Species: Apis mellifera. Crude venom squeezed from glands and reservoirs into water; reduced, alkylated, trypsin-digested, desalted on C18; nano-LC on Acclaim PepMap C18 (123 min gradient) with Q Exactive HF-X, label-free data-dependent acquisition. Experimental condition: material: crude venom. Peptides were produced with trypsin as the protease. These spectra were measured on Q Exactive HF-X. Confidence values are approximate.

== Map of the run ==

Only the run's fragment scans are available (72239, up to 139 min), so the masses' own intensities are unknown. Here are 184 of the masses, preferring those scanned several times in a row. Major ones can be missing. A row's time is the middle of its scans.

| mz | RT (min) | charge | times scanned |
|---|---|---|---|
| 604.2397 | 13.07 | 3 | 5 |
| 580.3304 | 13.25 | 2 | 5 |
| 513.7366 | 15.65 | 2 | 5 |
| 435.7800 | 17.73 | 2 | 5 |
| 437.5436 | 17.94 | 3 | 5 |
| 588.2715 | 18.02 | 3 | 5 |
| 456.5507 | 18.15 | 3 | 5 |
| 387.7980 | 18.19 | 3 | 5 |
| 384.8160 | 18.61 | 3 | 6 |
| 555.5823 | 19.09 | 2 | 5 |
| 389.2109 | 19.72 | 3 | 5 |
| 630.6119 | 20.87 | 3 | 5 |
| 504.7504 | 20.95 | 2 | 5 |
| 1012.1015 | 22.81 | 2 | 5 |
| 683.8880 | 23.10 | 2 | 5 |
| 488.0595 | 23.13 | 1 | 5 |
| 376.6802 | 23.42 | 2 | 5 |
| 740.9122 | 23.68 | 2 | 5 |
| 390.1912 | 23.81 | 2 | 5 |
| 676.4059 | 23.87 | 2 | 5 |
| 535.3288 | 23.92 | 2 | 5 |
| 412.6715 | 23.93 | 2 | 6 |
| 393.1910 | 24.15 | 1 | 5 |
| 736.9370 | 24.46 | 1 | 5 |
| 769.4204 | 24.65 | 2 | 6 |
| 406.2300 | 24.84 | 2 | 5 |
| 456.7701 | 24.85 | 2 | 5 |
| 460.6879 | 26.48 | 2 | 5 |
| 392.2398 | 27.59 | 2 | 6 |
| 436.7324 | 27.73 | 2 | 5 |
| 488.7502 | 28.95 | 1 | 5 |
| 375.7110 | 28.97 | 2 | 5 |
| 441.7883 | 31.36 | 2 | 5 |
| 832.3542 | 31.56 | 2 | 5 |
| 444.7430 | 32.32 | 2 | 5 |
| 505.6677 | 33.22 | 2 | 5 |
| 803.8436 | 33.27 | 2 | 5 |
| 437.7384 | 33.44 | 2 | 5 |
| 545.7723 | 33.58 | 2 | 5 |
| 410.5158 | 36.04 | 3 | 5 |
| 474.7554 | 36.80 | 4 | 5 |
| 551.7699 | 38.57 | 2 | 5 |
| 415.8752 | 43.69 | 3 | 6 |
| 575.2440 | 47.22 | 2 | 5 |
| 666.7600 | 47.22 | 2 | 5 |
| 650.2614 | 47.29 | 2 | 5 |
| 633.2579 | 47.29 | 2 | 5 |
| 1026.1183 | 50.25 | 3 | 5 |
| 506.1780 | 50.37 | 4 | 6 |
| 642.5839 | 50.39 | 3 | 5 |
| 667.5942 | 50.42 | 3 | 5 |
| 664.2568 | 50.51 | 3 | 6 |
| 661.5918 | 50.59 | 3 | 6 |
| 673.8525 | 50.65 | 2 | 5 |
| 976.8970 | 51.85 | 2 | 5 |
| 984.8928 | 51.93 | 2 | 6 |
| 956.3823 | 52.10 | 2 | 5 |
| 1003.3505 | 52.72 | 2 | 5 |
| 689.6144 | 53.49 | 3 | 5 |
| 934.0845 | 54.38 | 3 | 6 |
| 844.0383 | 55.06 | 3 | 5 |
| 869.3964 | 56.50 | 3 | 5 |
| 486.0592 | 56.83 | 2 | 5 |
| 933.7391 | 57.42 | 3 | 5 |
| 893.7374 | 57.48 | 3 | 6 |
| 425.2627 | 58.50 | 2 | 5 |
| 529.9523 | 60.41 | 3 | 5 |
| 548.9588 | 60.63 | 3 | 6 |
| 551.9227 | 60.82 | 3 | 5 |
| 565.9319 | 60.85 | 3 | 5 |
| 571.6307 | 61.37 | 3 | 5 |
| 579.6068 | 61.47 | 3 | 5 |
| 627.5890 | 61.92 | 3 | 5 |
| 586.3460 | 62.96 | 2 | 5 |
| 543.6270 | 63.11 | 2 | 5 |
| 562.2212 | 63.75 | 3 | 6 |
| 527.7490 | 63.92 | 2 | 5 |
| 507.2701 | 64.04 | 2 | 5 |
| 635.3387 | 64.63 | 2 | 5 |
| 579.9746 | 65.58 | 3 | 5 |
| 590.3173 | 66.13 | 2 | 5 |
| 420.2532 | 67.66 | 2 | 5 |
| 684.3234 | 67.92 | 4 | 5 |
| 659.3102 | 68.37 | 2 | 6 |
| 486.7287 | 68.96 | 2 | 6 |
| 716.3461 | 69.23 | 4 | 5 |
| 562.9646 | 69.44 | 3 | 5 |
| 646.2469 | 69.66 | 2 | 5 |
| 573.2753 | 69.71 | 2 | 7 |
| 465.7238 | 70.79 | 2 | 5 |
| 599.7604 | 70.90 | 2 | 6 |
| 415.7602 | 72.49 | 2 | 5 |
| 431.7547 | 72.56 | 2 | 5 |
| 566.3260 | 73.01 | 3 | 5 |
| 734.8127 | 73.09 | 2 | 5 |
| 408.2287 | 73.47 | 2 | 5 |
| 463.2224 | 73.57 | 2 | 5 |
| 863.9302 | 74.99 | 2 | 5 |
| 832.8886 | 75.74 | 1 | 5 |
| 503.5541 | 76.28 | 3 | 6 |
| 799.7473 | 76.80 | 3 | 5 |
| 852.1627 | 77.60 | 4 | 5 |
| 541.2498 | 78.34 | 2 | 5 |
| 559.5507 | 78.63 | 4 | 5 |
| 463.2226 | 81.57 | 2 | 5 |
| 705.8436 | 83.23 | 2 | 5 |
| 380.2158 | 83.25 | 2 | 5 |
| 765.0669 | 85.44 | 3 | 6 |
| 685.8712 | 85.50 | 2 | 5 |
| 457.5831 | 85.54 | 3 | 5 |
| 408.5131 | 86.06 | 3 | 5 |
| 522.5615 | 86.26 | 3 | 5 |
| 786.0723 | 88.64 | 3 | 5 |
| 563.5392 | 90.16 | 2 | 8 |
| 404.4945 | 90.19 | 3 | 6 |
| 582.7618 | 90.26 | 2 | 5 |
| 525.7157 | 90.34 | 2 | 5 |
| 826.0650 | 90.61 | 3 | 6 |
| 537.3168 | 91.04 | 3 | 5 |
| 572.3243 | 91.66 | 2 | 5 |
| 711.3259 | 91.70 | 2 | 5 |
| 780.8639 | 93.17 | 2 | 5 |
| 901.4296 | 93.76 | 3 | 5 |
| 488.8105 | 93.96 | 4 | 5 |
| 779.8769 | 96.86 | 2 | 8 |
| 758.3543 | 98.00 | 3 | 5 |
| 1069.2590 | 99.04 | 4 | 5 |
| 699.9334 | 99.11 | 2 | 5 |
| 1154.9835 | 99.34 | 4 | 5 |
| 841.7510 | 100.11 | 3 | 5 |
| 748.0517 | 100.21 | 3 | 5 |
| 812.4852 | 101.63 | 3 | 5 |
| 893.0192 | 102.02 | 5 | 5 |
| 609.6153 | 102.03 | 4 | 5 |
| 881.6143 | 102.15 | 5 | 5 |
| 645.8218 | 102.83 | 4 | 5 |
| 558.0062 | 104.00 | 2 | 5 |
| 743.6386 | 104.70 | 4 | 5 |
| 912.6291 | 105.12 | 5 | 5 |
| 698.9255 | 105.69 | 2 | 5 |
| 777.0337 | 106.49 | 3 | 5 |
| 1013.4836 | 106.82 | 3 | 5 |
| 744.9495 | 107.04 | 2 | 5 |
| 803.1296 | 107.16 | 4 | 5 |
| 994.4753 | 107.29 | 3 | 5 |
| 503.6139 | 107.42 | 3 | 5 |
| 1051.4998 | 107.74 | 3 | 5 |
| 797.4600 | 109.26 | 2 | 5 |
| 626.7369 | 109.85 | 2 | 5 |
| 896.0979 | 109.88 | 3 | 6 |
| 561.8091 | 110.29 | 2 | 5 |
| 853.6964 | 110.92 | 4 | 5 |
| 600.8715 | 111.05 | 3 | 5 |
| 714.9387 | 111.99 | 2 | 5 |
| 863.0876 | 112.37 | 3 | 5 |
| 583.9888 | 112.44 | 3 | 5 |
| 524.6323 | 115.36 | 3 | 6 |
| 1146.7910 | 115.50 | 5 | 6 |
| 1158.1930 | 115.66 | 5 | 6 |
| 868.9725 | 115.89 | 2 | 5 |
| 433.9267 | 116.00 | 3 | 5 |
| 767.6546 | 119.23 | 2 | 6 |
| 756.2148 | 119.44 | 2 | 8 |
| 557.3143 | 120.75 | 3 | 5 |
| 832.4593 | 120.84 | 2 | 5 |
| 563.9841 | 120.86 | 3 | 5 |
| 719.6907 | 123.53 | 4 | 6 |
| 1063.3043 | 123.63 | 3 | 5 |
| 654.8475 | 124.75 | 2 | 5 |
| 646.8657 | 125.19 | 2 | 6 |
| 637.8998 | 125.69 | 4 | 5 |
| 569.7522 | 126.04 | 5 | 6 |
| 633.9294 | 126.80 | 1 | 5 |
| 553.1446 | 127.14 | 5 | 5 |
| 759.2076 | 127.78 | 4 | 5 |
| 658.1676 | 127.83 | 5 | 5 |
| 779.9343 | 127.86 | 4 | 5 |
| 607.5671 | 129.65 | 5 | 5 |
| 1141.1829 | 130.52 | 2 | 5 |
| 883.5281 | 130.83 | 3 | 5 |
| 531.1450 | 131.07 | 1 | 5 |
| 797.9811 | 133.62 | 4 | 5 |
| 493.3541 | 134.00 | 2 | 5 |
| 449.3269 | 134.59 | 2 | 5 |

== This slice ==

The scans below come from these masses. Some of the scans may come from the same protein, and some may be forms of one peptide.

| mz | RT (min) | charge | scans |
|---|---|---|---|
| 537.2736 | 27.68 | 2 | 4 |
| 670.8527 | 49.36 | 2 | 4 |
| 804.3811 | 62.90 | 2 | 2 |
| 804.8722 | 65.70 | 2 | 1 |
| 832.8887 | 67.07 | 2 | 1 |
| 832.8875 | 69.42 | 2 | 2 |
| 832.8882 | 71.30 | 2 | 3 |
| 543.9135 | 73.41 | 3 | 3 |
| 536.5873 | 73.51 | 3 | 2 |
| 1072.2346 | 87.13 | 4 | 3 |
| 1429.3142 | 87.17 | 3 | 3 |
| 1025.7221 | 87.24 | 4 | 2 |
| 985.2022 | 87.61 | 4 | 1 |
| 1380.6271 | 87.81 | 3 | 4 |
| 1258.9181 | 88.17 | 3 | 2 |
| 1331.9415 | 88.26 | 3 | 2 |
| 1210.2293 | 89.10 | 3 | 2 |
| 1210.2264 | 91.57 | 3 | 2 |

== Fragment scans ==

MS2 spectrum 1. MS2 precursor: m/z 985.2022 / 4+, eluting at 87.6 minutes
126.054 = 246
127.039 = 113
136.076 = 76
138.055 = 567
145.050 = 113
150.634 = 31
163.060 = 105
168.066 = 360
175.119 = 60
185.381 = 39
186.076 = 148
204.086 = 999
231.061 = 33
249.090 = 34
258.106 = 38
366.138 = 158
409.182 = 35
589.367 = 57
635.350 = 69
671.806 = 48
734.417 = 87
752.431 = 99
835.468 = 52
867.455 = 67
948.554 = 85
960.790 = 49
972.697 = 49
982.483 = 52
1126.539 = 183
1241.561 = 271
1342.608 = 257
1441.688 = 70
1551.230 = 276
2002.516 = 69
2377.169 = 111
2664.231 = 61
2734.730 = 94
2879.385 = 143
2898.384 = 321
Peak identities: 136.076 imm Y, 138.055 HexNAc fragment oxonium, 168.066 HexNAc-2H2O oxonium, 175.119 y1, 186.076 HexNAc-H2O oxonium, 204.086 HexNAc oxonium, 231.061 int. DD, 366.138 HexHexNAc oxonium, 409.182 int. DGHV, 589.367 y5, 635.350 b6, 671.806 y12(2+), 734.417 b7, 752.431 y6, 835.468 b8, 867.455 y7, 948.554 b9, 982.483 y8, 1126.539 y10, 1241.561 y11, 1342.608 y12, 1551.230 Y1(2+), 2898.384 Y0
Proposed peptide: IIDGHVVTINETTYTDGSDDYSTLIR plus an N-glycan near 1038 Da; its composition is open, taking the precursor as the M+1 isotope peak
Confidence: probable, 90%
Lower-ranked matches: none in contention
Source protein: Icarapin-like (Q5BLY4)

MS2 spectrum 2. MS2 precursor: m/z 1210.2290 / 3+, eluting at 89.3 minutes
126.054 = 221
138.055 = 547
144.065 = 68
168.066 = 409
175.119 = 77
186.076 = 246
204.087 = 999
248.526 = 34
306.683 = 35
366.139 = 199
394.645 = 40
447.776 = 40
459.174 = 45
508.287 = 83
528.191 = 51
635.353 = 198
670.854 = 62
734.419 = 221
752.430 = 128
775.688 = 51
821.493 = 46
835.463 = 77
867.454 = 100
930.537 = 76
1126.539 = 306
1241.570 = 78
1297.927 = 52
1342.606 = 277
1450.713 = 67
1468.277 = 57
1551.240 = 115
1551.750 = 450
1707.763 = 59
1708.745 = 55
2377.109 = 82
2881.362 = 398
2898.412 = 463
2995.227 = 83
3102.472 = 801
Peak identities: 138.055 HexNAc fragment oxonium, 144.065 HexNAc fragment oxonium, 168.066 HexNAc-2H2O oxonium, 175.119 y1, 186.076 HexNAc-H2O oxonium, 204.087 HexNAc oxonium, 366.139 HexHexNAc oxonium, 528.191 Hex2HexNAc oxonium, 635.353 b6, 734.419 b7, 752.430 y6, 835.463 b8, 867.454 y7, 930.537 b9-H2O, 1126.539 y10, 1241.570 y11, 1342.606 y12, 1551.240 Y1(2+), 1707.763 y15, 2898.412 Y0
Proposed peptide: IIDGHVVTIN(+730.26)ETTYTDGSDDYSTLIR
Confidence: probable, 90%
Lower-ranked matches: none in contention
Source protein: Icarapin-like (Q5BLY4)

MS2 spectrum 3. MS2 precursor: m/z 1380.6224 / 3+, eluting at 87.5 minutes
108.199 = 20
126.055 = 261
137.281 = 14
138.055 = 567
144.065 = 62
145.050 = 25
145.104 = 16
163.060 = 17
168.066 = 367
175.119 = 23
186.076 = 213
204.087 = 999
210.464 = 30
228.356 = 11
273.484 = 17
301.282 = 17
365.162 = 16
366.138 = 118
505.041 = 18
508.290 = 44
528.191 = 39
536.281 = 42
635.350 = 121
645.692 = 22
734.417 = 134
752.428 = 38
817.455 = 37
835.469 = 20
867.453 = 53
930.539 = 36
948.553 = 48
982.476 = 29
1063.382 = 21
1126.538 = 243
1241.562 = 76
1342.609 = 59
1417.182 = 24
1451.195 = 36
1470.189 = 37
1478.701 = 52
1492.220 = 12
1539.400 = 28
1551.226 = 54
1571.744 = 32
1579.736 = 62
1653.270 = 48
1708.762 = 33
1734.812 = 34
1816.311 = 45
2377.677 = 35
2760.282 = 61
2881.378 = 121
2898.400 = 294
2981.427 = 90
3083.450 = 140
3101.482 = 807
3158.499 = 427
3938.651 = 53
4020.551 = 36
Peak identities: 138.055 HexNAc fragment oxonium, 144.065 HexNAc fragment oxonium, 168.066 HexNAc-2H2O oxonium, 175.119 y1, 186.076 HexNAc-H2O oxonium, 204.087 HexNAc oxonium, 366.138 HexHexNAc oxonium, 508.290 a5, 528.191 Hex2HexNAc oxonium, 536.281 b5, 635.350 b6, 734.417 b7, 752.428 y6, 817.455 b8-H2O, 835.469 b8, 867.453 y7, 930.539 b9-H2O, 948.553 b9, 982.476 y8, 1126.538 y10, 1241.562 y11, 1342.609 y12, 1551.226 Y1(2+), 2898.400 Y0, 3101.482 Y1
Proposed peptide: IIDGHVVTINETTYTDGSDDYSTLIR, glycosylated (about 1241 Da of glycan, composition uncertain)
Confidence: probable, 90%
Lower-ranked matches: none in contention
Source protein: Icarapin-like (Q5BLY4)

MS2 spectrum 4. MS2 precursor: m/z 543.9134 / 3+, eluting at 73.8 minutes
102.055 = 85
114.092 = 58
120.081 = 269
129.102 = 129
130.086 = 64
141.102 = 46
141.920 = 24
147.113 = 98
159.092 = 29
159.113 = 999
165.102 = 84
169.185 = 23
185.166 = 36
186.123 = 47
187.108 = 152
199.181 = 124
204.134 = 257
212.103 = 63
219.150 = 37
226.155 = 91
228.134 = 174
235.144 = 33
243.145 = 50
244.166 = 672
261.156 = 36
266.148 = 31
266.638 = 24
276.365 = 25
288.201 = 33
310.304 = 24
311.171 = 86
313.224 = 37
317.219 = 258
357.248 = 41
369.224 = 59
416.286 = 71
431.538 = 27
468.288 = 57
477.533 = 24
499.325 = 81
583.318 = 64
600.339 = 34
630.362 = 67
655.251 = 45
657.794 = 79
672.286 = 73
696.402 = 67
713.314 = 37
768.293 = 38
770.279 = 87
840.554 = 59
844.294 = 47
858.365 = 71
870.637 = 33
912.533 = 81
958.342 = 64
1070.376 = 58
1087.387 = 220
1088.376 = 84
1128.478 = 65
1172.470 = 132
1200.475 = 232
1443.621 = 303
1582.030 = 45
Peak identities: 102.055 imm E, 120.081 imm F, 129.102 y1-H2O, 130.086 y1-NH3, 147.113 y1, 159.113 a2, 187.108 b2, 226.155 y2-H2O, 244.166 y2, 357.248 y3, 468.288 y4-H2O, 600.339 y5, 657.794 y11(2+), 713.314 y12-H2O(2+), 768.293 b7, 1128.478 y9, 1443.621 y12
Proposed peptide: SVESVEDFDNEIPK + a sodium ion in place of a proton (+21.982 Da) (site open)
Confidence: probable, 90%
Lower-ranked matches: none in contention
Source protein: Icarapin-like (Q5BLY4)

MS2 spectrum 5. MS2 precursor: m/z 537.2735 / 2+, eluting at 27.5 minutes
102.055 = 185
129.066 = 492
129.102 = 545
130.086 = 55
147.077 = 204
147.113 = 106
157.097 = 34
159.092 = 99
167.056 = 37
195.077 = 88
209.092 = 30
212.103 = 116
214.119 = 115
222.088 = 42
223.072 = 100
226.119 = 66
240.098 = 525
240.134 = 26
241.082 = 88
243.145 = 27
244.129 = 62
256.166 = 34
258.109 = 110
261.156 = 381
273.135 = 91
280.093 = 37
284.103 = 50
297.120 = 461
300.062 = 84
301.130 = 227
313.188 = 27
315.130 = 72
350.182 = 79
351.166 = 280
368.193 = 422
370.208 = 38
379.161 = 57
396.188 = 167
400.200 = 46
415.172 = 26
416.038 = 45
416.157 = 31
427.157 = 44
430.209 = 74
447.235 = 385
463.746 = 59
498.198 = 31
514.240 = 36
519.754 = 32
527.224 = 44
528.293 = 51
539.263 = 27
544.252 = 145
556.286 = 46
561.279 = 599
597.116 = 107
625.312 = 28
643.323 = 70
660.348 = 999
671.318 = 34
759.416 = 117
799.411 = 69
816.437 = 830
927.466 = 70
Peak identities: 102.055 a1, 129.102 y1-H2O, 130.086 y1-NH3, 147.113 y1, 157.097 int. GV, 159.092 imm W, 214.119 int. VN, 240.098 b2-H2O, 241.082 b2-NH3, 243.145 y2-H2O, 244.129 y2-NH3, 256.166 int. GVV, 258.109 b2, 261.156 y2, 273.135 int. NW-CO, 297.120 b3-H2O, 301.130 int. NW, 313.188 int. VVN, 315.130 b3, 370.208 int. GVVN, 396.188 b4-H2O, 400.200 int. VNW, 415.172 int. NWN, 430.209 y3-NH3, 447.235 y3, 514.240 int. VNWN, 544.252 y4-NH3, 561.279 y4, 643.323 y5-NH3, 660.348 y5, 759.416 y6, 799.411 y7-NH3, 816.437 y7, 927.466 y8-NH3
Proposed peptide: EQGVVNWNK
Confidence: secure, 99%
Lower-ranked matches: none in contention
Source protein: Icarapin-like (Q5BLY4)

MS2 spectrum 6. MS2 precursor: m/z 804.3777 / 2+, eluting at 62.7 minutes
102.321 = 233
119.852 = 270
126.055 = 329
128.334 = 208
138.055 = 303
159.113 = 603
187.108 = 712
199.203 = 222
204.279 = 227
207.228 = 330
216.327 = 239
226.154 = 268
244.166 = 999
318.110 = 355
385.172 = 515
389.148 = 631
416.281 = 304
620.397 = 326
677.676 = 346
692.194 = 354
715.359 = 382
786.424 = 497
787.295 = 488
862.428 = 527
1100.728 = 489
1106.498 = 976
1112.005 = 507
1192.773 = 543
Against scan 4, the neutral mass is about 21.98 Da lighter. The peaks in common include scan 4's b2 and y2. Shifted by that mass: scan 4's y9 to 1106.498.
Peak identities: 159.113 a2, 187.108 b2, 226.154 y2-H2O, 244.166 y2, 385.172 b4-H2O, 715.359 y6, 862.428 y7, 1106.498 y9
Proposed peptide: SVESVEDFDNEIPK
Confidence: probable, 90%
Lower-ranked matches: none in contention
Source protein: Icarapin-like (Q5BLY4)

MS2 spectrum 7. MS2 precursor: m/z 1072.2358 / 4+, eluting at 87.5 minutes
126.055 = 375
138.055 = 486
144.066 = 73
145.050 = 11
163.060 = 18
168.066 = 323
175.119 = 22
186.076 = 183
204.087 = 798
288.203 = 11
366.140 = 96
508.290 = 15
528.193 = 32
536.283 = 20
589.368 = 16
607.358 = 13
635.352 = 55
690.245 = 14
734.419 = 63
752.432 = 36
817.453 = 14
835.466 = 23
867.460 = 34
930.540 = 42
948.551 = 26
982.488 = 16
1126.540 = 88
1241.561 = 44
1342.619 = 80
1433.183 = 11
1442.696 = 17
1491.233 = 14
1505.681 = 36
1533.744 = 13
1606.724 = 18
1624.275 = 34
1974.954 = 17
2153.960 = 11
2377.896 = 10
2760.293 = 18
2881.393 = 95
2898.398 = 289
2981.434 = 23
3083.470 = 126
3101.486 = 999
Peak identities: 138.055 HexNAc fragment oxonium, 144.066 HexNAc fragment oxonium, 168.066 HexNAc-2H2O oxonium, 175.119 y1, 186.076 HexNAc-H2O oxonium, 204.087 HexNAc oxonium, 288.203 y2, 366.140 HexHexNAc oxonium, 508.290 a5, 528.193 Hex2HexNAc oxonium, 536.283 b5, 589.368 y5, 607.358 a6, 635.352 b6, 734.419 b7, 752.432 y6, 817.453 b8-H2O, 835.466 b8, 867.460 y7, 930.540 b9-H2O, 948.551 b9, 982.488 y8, 1126.540 y10, 1241.561 y11, 1342.619 y12, 1505.681 y13, 1606.724 y14, 1624.275 Y1+Fuc(2+), 2898.398 Y0, 3101.486 Y1
Proposed peptide: IIDGHVVTINETTYTDGSDDYSTLIR with an N-glycan of about 1388 Da, composition not settled
Confidence: probable, 90%
Lower-ranked matches: none in contention
Source protein: Icarapin-like (Q5BLY4)

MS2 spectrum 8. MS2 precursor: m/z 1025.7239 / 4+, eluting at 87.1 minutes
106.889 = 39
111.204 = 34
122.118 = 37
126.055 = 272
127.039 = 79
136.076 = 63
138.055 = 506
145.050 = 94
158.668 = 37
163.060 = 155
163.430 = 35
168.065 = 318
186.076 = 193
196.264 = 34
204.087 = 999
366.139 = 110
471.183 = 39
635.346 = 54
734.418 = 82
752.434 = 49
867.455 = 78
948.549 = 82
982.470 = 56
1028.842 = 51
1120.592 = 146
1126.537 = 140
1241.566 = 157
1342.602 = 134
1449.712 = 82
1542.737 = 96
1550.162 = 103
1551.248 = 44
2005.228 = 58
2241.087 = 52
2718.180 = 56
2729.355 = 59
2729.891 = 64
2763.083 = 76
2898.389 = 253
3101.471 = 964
Peak identities: 136.076 imm Y, 138.055 HexNAc fragment oxonium, 168.065 HexNAc-2H2O oxonium, 186.076 HexNAc-H2O oxonium, 204.087 HexNAc oxonium, 366.139 HexHexNAc oxonium, 635.346 b6, 734.418 b7, 752.434 y6, 867.455 y7, 948.549 b9, 982.470 y8, 1126.537 y10, 1241.566 y11, 1342.602 y12, 1449.712 Y0(2+), 1551.248 Y1(2+), 2898.389 Y0, 3101.471 Y1
Proposed peptide: IIDGHVVTINETTYTDGSDDYSTLIR, glycosylated (about 1200 Da of glycan, composition uncertain), taking the precursor as the M+1 isotope peak
Confidence: probable, 90%
Lower-ranked matches: none in contention
Source protein: Icarapin-like (Q5BLY4)

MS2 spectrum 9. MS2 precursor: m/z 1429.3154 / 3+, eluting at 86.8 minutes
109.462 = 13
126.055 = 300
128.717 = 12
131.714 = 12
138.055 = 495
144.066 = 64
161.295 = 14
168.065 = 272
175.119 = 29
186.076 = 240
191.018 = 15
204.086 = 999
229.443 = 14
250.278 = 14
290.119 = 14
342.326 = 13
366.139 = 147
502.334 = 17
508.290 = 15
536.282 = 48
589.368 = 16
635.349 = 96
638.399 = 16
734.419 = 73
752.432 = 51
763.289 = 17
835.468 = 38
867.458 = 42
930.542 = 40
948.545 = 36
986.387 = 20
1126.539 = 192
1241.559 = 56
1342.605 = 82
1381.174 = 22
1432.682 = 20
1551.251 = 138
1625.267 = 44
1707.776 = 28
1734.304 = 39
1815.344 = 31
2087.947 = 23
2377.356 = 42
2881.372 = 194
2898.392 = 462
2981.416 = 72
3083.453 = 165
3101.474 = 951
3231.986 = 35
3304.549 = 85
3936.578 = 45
Peak identities: 138.055 HexNAc fragment oxonium, 144.066 HexNAc fragment oxonium, 168.065 HexNAc-2H2O oxonium, 175.119 y1, 186.076 HexNAc-H2O oxonium, 204.086 HexNAc oxonium, 366.139 HexHexNAc oxonium, 502.334 y4, 508.290 a5, 536.282 b5, 589.368 y5, 635.349 b6, 734.419 b7, 752.432 y6, 835.468 b8, 867.458 y7, 930.542 b9-H2O, 948.545 b9, 1126.539 y10, 1241.559 y11, 1342.605 y12, 1551.251 Y1(2+), 1707.776 y15, 2898.392 Y0, 3101.474 Y1, 3304.549 Y2
Proposed peptide: IIDGHVVTINETTYTDGSDDYSTLIR carrying about 1388 Da of N-glycan of unsettled composition
Confidence: probable, 90%
Lower-ranked matches: none in contention
Source protein: Icarapin-like (Q5BLY4)

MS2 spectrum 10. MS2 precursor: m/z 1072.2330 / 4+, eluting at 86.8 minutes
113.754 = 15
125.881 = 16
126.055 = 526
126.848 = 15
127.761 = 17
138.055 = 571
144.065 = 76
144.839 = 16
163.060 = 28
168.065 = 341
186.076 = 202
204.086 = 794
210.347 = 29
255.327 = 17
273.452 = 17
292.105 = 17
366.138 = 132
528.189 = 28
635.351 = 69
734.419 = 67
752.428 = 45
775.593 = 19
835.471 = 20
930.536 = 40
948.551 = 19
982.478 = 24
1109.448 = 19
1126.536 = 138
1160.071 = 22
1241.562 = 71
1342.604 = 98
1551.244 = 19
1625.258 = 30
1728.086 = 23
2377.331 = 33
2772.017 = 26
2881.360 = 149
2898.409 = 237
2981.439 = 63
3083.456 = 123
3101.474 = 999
Peak identities: 138.055 HexNAc fragment oxonium, 144.065 HexNAc fragment oxonium, 168.065 HexNAc-2H2O oxonium, 186.076 HexNAc-H2O oxonium, 204.086 HexNAc oxonium, 366.138 HexHexNAc oxonium, 528.189 Hex2HexNAc oxonium, 635.351 b6, 734.419 b7, 752.428 y6, 835.471 b8, 930.536 b9-H2O, 948.551 b9, 982.478 y8, 1126.536 y10, 1241.562 y11, 1342.604 y12, 1551.244 Y1(2+), 2898.409 Y0, 3101.474 Y1
Proposed peptide: IIDGHVVTINETTYTDGSDDYSTLIR with an N-glycan of about 1388 Da, composition not settled
Confidence: probable, 90%
Lower-ranked matches: none in contention
Source protein: Icarapin-like (Q5BLY4)

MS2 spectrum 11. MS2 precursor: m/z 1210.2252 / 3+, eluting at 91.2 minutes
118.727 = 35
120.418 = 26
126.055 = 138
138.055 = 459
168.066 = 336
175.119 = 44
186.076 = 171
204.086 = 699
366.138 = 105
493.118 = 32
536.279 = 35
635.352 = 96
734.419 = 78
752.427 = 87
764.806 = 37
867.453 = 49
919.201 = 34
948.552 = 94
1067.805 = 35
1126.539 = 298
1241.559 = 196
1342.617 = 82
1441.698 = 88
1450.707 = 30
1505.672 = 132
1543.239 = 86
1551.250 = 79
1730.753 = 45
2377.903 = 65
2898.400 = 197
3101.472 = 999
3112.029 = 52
Peak identities: 138.055 HexNAc fragment oxonium, 168.066 HexNAc-2H2O oxonium, 175.119 y1, 186.076 HexNAc-H2O oxonium, 204.086 HexNAc oxonium, 366.138 HexHexNAc oxonium, 536.279 b5, 635.352 b6, 734.419 b7, 752.427 y6, 867.453 y7, 948.552 b9, 1126.539 y10, 1241.559 y11, 1342.617 y12, 1505.672 y13, 1551.250 Y1(2+), 2898.400 Y0, 3101.472 Y1
Proposed peptide: IIDGHVVTIN(+730.26)ETTYTDGSDDYSTLIR
Confidence: probable, 90%
Lower-ranked matches: none in contention
Source protein: Icarapin-like (Q5BLY4)

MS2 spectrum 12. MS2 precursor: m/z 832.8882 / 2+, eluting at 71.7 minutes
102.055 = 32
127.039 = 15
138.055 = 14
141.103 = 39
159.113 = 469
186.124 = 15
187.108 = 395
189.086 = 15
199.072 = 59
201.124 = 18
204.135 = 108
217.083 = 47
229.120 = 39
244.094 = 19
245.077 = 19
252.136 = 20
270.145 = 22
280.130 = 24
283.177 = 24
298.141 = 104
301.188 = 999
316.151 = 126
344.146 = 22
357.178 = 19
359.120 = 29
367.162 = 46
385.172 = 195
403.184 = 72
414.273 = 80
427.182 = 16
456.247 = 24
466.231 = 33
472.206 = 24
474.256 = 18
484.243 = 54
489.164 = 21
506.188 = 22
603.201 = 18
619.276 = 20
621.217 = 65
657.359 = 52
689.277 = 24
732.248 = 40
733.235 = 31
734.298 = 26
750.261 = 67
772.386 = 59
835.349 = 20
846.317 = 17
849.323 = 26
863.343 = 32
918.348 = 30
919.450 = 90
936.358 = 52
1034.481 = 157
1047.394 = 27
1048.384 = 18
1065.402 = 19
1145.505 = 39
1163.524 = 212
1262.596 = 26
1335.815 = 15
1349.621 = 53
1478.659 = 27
Peak identities: nothing assigned
Proposed peptide: unknown

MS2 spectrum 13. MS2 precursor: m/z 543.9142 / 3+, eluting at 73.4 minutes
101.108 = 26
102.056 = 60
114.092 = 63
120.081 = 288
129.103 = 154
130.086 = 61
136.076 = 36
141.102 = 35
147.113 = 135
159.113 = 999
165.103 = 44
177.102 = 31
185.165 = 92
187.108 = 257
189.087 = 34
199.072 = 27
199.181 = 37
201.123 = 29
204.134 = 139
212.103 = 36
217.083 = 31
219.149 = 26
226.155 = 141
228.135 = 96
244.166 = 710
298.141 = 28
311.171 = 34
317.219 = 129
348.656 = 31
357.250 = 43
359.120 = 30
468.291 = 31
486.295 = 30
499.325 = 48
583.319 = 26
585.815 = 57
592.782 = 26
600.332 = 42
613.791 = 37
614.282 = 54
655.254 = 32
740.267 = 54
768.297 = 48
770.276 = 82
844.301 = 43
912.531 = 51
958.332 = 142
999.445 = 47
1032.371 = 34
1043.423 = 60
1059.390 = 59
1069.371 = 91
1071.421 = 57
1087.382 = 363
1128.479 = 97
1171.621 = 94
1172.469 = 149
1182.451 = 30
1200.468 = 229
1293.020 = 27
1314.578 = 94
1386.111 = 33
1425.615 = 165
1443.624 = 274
Same precursor as scan 4 and at about the same time. A modification may sit on another residue here, which would move the fragments between the two sites. Recurring here: that scan's b2, b7, y1, y2, y3, y5, y9 and y12.
Peak identities: 101.108 imm K, 102.056 imm E, 120.081 imm F, 129.103 y1-H2O, 130.086 y1-NH3, 147.113 y1, 159.113 a2, 187.108 b2, 189.087 int. ES-CO, 199.072 int. ES-H2O, 217.083 int. ES, 226.155 y2-H2O, 244.166 y2, 298.141 b3-H2O, 357.250 y3, 359.120 int. DNE, 468.291 y4-H2O, 486.295 y4, 583.319 y5-NH3, 600.332 y5, 614.282 y10(2+), 768.297 b7, 999.445 y8, 1128.479 y9, 1314.578 y11, 1425.615 y12-H2O, 1443.624 y12
Proposed peptide: SVESVEDFDNEIPK plus a sodium ion in place of a proton (+21.982 Da), site not determined
Confidence: probable, 90%
Lower-ranked matches: none in contention
Source protein: Icarapin-like (Q5BLY4)

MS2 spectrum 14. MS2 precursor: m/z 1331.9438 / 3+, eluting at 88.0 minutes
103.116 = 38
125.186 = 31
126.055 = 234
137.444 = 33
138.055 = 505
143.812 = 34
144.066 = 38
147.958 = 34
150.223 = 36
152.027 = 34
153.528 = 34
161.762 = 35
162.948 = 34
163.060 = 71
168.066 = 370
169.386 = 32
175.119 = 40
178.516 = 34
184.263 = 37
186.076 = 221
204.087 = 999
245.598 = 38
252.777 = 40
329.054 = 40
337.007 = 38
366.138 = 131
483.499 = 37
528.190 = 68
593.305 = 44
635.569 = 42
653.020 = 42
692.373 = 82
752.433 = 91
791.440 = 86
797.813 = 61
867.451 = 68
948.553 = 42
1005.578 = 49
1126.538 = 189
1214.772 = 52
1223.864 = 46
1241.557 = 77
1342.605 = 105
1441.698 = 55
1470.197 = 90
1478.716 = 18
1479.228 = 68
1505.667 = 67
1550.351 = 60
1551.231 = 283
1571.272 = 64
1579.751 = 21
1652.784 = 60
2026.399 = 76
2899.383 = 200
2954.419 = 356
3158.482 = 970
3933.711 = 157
Peak identities: 138.055 HexNAc fragment oxonium, 144.066 HexNAc fragment oxonium, 168.066 HexNAc-2H2O oxonium, 175.119 y1, 186.076 HexNAc-H2O oxonium, 204.087 HexNAc oxonium, 366.138 HexHexNAc oxonium, 528.190 Hex2HexNAc oxonium, 752.433 y6, 867.451 y7, 948.553 b9, 1126.538 y10, 1241.557 y11, 1342.605 y12, 1505.667 y13, 1551.231 Y1(2+), 1652.784 Y2(2+)
Proposed peptide: IIDGHVVTIN(+1095.40)ETTYTDGSDDYSTLIR
Confidence: probable, 90%
Lower-ranked matches: none in contention
Source protein: Icarapin-like (Q5BLY4)

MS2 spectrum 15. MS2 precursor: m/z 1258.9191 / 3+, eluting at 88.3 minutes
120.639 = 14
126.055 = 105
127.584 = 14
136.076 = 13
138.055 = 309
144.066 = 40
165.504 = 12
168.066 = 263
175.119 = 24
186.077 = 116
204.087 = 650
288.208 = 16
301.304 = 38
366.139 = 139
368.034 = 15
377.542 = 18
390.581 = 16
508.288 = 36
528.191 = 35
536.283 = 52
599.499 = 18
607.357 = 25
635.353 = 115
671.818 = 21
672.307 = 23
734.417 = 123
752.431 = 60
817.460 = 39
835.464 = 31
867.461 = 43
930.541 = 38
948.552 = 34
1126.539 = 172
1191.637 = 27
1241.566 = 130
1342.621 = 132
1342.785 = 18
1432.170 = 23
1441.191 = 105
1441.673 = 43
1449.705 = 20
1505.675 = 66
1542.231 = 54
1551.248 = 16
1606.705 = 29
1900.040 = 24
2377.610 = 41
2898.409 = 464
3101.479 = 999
Peak identities: 136.076 imm Y, 138.055 HexNAc fragment oxonium, 144.066 HexNAc fragment oxonium, 168.066 HexNAc-2H2O oxonium, 175.119 y1, 186.077 HexNAc-H2O oxonium, 204.087 HexNAc oxonium, 366.139 HexHexNAc oxonium, 508.288 a5, 528.191 Hex2HexNAc oxonium, 536.283 b5, 607.357 a6, 635.353 b6, 671.818 y12(2+), 734.417 b7, 752.431 y6, 817.460 b8-H2O, 835.464 b8, 867.461 y7, 930.541 b9-H2O, 948.552 b9, 1126.539 y10, 1191.637 b11, 1241.566 y11, 1342.621 y12, 1449.705 Y0(2+), 1505.675 y13, 1551.248 Y1(2+), 2898.409 Y0, 3101.479 Y1
Proposed peptide: IIDGHVVTINETTYTDGSDDYSTLIR with an N-glycan of about 876 Da, composition not settled
Confidence: probable, 90%
Lower-ranked matches: none in contention
Source protein: Icarapin-like (Q5BLY4)

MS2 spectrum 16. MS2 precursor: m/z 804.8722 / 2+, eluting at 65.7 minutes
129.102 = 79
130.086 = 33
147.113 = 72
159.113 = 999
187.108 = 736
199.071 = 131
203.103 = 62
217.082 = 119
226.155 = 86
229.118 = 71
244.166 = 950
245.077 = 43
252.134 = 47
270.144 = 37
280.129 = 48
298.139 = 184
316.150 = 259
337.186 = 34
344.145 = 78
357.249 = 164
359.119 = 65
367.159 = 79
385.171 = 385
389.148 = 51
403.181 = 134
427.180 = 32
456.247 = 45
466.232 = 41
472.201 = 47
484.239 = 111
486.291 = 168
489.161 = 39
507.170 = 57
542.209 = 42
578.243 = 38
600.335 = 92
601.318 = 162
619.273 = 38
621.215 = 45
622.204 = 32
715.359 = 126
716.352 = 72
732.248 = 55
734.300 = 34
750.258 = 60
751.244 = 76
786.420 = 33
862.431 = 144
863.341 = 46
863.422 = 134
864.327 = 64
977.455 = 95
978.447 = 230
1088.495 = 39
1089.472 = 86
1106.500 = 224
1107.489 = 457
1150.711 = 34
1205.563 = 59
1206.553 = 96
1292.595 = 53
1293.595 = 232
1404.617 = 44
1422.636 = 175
Compared with scan 6, the neutral mass is about 0.99 Da heavier. The peaks in common include scan 6's b2 and y2. Moved by the same mass: scan 6's y6 to 716.352, y7 to 863.422, y9 to 1107.489.
Peak identities: 129.102 y1-H2O, 130.086 y1-NH3, 147.113 y1, 159.113 a2, 187.108 b2, 199.071 int. ES-H2O, 217.082 int. ES, 226.155 y2-H2O, 229.118 int. VE, 244.166 y2, 245.077 int. ED, 298.139 b3-H2O, 316.150 b3, 344.145 int. VED, 357.249 y3, 385.171 b4-H2O, 403.181 b4, 484.239 b5-H2O, 486.291 y4, 507.170 int. EDFD, 601.318 y5, 716.352 y6, 863.422 y7, 978.447 y8, 1089.472 y9-H2O, 1107.489 y9, 1206.553 y10, 1293.595 y11, 1404.617 y12-H2O, 1422.636 y12
Proposed peptide: SVESVEDFDN(+0.98)EIPK
Confidence: probable, 90%
Lower-ranked matches: none in contention
Source protein: Icarapin-like (Q5BLY4)

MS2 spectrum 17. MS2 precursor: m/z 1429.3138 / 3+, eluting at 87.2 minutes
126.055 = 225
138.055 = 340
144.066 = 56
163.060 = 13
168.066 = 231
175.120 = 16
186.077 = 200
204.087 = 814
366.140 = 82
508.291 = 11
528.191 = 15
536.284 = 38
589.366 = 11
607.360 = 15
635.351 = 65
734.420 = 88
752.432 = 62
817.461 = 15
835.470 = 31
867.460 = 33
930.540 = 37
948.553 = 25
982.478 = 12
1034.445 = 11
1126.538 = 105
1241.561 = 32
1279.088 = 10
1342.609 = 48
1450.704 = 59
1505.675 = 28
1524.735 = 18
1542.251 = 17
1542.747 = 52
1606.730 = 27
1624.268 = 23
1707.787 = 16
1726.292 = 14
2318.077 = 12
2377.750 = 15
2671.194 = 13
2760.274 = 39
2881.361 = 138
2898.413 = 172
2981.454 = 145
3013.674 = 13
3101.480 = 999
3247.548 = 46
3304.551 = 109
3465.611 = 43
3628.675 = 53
Peak identities: 138.055 HexNAc fragment oxonium, 144.066 HexNAc fragment oxonium, 168.066 HexNAc-2H2O oxonium, 175.120 y1, 186.077 HexNAc-H2O oxonium, 204.087 HexNAc oxonium, 366.140 HexHexNAc oxonium, 508.291 a5, 528.191 Hex2HexNAc oxonium, 536.284 b5, 589.366 y5, 607.360 a6, 635.351 b6, 734.420 b7, 752.432 y6, 817.461 b8-H2O, 835.470 b8, 867.460 y7, 930.540 b9-H2O, 948.553 b9, 982.478 y8, 1126.538 y10, 1241.561 y11, 1342.609 y12, 1505.675 y13, 1606.730 y14, 1624.268 Y1+Fuc(2+), 1707.787 y15, 2898.413 Y0, 3101.480 Y1, 3247.548 Y1+Fuc, 3304.551 Y2, 3628.675 Y4
Proposed peptide: IIDGHVVTINETTYTDGSDDYSTLIR plus an N-glycan near 1388 Da; its composition is open
Confidence: probable, 90%
Lower-ranked matches: none in contention
Source protein: Icarapin-like (Q5BLY4)

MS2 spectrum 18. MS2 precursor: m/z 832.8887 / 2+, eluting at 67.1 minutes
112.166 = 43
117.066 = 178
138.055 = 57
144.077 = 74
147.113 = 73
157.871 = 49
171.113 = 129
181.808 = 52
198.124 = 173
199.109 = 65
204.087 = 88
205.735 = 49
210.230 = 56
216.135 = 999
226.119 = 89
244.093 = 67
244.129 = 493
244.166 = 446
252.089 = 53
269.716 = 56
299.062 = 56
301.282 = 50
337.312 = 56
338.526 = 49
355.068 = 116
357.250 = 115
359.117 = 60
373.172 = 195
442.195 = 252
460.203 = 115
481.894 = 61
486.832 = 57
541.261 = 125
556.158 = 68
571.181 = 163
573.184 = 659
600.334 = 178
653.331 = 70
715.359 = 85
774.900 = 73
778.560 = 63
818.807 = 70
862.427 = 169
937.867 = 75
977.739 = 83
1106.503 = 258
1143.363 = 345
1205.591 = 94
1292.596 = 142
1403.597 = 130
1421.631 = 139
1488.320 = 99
Against scan 6, the neutral mass is about 57.02 Da heavier. The peaks in common include scan 6's y2, y6, y7 and y9. Shifted by that mass: that scan's b2 to 244.129.
Peak identities: 117.066 a1, 147.113 y1, 216.135 a2, 226.119 b2-H2O, 244.093 int. NE, 244.129 b2, 244.166 y2, 357.250 y3, 359.117 int. DNE, 373.172 b3, 442.195 b4-H2O, 460.203 b4, 541.261 b5-H2O, 600.334 y5, 715.359 y6, 862.427 y7, 1106.503 y9, 1292.596 y11, 1403.597 b12-H2O
Proposed peptide: (+57.02)-SVESVEDFDNEIPK
Confidence: favoured, 70%
Lower-ranked matches: other, outside chance, 30%
Source protein: Icarapin-like (Q5BLY4), if the peptide is right

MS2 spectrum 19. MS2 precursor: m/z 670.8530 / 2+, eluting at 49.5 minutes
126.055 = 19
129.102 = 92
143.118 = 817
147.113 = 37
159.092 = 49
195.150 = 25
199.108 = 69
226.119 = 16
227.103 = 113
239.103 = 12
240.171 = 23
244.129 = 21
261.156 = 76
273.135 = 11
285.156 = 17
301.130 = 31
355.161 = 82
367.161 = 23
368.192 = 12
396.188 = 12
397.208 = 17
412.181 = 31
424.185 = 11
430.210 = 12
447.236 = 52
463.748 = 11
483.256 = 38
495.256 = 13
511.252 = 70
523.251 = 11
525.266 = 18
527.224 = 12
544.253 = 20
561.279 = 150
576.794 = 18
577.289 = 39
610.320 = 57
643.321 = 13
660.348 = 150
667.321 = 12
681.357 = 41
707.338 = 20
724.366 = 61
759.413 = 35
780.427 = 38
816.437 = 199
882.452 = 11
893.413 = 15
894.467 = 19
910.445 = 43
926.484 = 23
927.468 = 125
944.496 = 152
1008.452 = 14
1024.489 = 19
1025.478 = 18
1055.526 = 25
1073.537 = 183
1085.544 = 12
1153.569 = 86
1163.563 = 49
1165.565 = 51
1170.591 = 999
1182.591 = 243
Compared with scan 5, this peptide measures about 267.16 Da heavier. Recurring here: scan 5's y1, y2, y3, y4, y5, y6 and y7. Shifted by that mass: scan 5's b2 to 525.266 (b4 here).
Peak identities: 129.102 y1-H2O, 143.118 a1, 147.113 y1, 159.092 imm W, 199.108 int. PE-CO, 227.103 int. PE, 240.171 a2, 244.129 y2-NH3, 261.156 y2, 273.135 int. NW-CO, 285.156 int. QGV, 301.130 int. NW, 355.161 int. PEQ, 397.208 b3, 412.181 int. PEQG, 430.210 y3-NH3, 447.236 y3, 511.252 int. PEQGV, 525.266 b4, 544.253 y4-NH3, 561.279 y4, 576.794 y10-H2O(2+), 577.289 y10-NH3(2+), 610.320 int. PEQGVV, 643.321 y5-NH3, 660.348 y5, 681.357 b6, 759.413 y6, 780.427 b7, 816.437 y7, 894.467 b8, 927.468 y8-NH3, 944.496 y8, 1055.526 y9-H2O, 1073.537 y9, 1153.569 y10-NH3, 1170.591 y10
Proposed peptide: (+57.02)-IPEQGVVNWNK
Confidence: probable, 90%
Lower-ranked matches: none in contention
Source protein: Icarapin-like (Q5BLY4)

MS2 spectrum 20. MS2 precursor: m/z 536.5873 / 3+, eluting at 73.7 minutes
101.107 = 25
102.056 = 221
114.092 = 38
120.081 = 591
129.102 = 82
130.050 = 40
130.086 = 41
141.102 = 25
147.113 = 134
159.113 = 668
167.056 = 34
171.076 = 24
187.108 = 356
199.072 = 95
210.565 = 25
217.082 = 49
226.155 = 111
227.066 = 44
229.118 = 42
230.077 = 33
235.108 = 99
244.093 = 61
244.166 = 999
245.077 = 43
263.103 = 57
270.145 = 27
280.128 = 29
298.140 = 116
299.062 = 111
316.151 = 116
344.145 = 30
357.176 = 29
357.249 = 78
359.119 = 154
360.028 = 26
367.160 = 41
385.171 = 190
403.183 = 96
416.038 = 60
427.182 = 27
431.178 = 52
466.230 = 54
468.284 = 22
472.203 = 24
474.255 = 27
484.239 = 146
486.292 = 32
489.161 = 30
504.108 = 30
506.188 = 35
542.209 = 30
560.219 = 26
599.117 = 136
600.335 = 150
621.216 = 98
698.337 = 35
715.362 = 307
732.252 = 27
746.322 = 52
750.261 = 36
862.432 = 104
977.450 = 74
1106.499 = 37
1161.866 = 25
The same neutral mass as scan 6, in a different charge state, but 11 min later. The peaks in common include scan 6's b2, y2, y6, y7 and y9.
Peak identities: 101.107 imm K, 102.056 imm E, 120.081 imm F, 129.102 y1-H2O, 130.086 y1-NH3, 147.113 y1, 159.113 a2, 187.108 b2, 199.072 int. ES-H2O, 217.082 int. ES, 226.155 y2-H2O, 227.066 int. ED-H2O, 229.118 int. VE, 230.077 int. DN, 235.108 int. DF-CO, 244.093 int. NE, 244.166 y2, 245.077 int. ED, 263.103 int. DF, 298.140 b3-H2O, 316.151 b3, 344.145 int. VED, 357.176 int. NEI, 357.249 y3, 359.119 int. DNE, 385.171 b4-H2O, 403.183 b4, 431.178 int. SVED, 468.284 y4-H2O, 472.203 int. DNEI, 484.239 b5-H2O, 486.292 y4, 506.188 int. FDNE, 600.335 y5, 698.337 y6-NH3, 715.362 y6, 746.322 b7, 862.432 y7, 977.450 y8, 1106.499 y9
Proposed peptide: SVESVEDFDNEIPK
Confidence: secure, 99%
Lower-ranked matches: none in contention
Source protein: Icarapin-like (Q5BLY4)

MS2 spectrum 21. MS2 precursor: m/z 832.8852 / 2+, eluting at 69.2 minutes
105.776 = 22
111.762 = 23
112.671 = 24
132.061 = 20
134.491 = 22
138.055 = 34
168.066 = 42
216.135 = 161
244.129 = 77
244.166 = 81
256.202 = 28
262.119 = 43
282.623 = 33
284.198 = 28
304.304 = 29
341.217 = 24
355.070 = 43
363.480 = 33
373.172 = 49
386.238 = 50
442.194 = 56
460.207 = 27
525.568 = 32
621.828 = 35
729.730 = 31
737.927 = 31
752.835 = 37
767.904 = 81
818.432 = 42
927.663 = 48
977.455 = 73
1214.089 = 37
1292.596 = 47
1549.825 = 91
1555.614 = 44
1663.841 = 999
Peak identities: 216.135 a2, 244.129 b2, 244.166 y2, 373.172 b3, 442.194 b4-H2O, 460.207 b4, 977.455 y8, 1292.596 y11
Proposed peptide: (+57.02)-SVESVEDFDNEIPK
Confidence: uncertain, 40%
Lower-ranked matches: other, uncertain, 60%
Source protein: Icarapin-like (Q5BLY4), if the peptide is right

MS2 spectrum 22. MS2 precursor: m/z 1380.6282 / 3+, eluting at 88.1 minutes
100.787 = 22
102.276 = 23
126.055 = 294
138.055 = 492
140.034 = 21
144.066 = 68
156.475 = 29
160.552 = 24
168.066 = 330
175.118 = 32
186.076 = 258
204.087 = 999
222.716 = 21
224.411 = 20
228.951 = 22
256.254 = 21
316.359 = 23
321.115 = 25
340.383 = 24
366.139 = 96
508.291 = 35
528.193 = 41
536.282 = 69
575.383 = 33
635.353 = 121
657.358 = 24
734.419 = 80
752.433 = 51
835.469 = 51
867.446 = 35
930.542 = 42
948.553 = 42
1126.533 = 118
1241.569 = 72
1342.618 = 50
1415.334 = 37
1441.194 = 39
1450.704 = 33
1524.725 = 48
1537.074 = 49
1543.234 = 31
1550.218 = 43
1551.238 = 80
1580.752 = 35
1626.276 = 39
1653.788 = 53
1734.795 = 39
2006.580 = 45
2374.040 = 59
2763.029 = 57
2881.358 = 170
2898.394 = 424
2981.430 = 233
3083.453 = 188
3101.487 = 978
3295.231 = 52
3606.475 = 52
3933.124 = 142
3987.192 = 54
Peak identities: 138.055 HexNAc fragment oxonium, 144.066 HexNAc fragment oxonium, 168.066 HexNAc-2H2O oxonium, 175.118 y1, 186.076 HexNAc-H2O oxonium, 204.087 HexNAc oxonium, 366.139 HexHexNAc oxonium, 508.291 a5, 528.193 Hex2HexNAc oxonium, 536.282 b5, 635.353 b6, 734.419 b7, 752.433 y6, 835.469 b8, 867.446 y7, 930.542 b9-H2O, 948.553 b9, 1126.533 y10, 1241.569 y11, 1342.618 y12, 1551.238 Y1(2+), 2898.394 Y0, 3101.487 Y1
Proposed peptide: IIDGHVVTINETTYTDGSDDYSTLIR carrying about 1241 Da of N-glycan of unsettled composition
Confidence: probable, 90%
Lower-ranked matches: none in contention
Source protein: Icarapin-like (Q5BLY4)

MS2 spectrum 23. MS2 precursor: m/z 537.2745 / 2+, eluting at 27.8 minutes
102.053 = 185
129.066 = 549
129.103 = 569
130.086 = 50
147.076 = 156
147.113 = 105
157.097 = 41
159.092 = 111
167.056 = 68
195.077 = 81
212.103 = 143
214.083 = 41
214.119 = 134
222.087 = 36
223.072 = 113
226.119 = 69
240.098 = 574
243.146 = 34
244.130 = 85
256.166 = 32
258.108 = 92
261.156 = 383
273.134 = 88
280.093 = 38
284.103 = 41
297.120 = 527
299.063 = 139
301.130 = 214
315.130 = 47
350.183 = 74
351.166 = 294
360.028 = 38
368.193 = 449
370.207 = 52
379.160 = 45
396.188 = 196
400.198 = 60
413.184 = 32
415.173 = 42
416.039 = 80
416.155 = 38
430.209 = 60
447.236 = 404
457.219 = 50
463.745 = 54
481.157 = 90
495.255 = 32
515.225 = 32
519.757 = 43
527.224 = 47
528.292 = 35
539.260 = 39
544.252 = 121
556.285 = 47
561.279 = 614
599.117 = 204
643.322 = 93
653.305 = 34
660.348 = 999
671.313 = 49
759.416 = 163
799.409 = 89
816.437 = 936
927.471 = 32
Same precursor as scan 5 and at about the same time. Recurring here: that scan's b3, y1, y2, y3, y4, y5, y6 and y7.
Peak identities: 102.053 a1, 129.103 y1-H2O, 130.086 y1-NH3, 147.113 y1, 157.097 int. GV, 159.092 imm W, 214.119 int. VN, 240.098 b2-H2O, 243.146 y2-H2O, 244.130 y2-NH3, 256.166 int. GVV, 258.108 b2, 261.156 y2, 273.134 int. NW-CO, 297.120 b3-H2O, 301.130 int. NW, 315.130 b3, 370.207 int. GVVN, 396.188 b4-H2O, 400.198 int. VNW, 415.173 int. NWN, 430.209 y3-NH3, 447.236 y3, 495.255 b5-H2O, 544.252 y4-NH3, 561.279 y4, 643.322 y5-NH3, 660.348 y5, 759.416 y6, 799.409 y7-NH3, 816.437 y7, 927.471 y8-NH3
Proposed peptide: EQGVVNWNK
Confidence: secure, 99%
Lower-ranked matches: none in contention
Source protein: Icarapin-like (Q5BLY4)

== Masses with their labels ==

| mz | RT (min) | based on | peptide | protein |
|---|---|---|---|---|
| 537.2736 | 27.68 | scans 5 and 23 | EQGVVNWNK | Icarapin-like (Q5BLY4) |
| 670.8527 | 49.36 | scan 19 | (+57.02)-IPEQGVVNWNK | Icarapin-like (Q5BLY4) |
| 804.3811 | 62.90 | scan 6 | SVESVEDFDNEIPK | Icarapin-like (Q5BLY4) |
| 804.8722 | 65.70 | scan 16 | SVESVEDFDN(+0.98)EIPK | Icarapin-like (Q5BLY4) |
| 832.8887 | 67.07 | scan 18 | (+57.02)-SVESVEDFDNEIPK (uncertain) | Icarapin-like (Q5BLY4), if the peptide is right |
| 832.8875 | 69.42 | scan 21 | (+57.02)-SVESVEDFDNEIPK (only a guess) | Icarapin-like (Q5BLY4), if the peptide is right |
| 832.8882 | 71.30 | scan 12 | unknown | - |
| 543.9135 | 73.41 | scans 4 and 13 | SVESVEDFDNEIPK, carrying a sodium ion in place of a proton (+21.982 Da) at an undetermined site | Icarapin-like (Q5BLY4) |
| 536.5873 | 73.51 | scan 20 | SVESVEDFDNEIPK | Icarapin-like (Q5BLY4) |
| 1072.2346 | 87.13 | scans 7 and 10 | IIDGHVVTINETTYTDGSDDYSTLIR plus an N-glycan near 1388 Da; its composition is open | Icarapin-like (Q5BLY4) |
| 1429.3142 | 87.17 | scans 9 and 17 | IIDGHVVTINETTYTDGSDDYSTLIR plus an N-glycan near 1388 Da; its composition is open | Icarapin-like (Q5BLY4) |
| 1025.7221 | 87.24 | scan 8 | IIDGHVVTINETTYTDGSDDYSTLIR with an N-glycan of about 1200 Da, composition not settled, taking the precursor as the M+1 isotope peak | Icarapin-like (Q5BLY4) |
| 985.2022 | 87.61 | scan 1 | IIDGHVVTINETTYTDGSDDYSTLIR, glycosylated (about 1038 Da of glycan, composition uncertain), taking the precursor as the M+1 isotope peak | Icarapin-like (Q5BLY4) |
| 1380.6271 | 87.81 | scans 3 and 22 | IIDGHVVTINETTYTDGSDDYSTLIR with an N-glycan of about 1241 Da, composition not settled | Icarapin-like (Q5BLY4) |
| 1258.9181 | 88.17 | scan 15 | IIDGHVVTINETTYTDGSDDYSTLIR carrying about 876 Da of N-glycan of unsettled composition | Icarapin-like (Q5BLY4) |
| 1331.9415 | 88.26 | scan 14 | IIDGHVVTIN(+1095.40)ETTYTDGSDDYSTLIR | Icarapin-like (Q5BLY4) |
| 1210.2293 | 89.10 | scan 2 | IIDGHVVTIN(+730.26)ETTYTDGSDDYSTLIR | Icarapin-like (Q5BLY4) |
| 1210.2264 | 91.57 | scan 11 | IIDGHVVTIN(+730.26)ETTYTDGSDDYSTLIR | Icarapin-like (Q5BLY4) |

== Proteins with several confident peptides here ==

- Scans 1, 2, 3, 4, 5, 6, 7, 8, 9, 10, 11, 13, 14, 15, 16, 17, 19, 20, 22 and 23: 4 peptides of Icarapin-like (Q5BLY4). These scans cover residues 110-120, 133-158 and 202-215 of its 223 residues. Scans 18 and 21 may belong here too.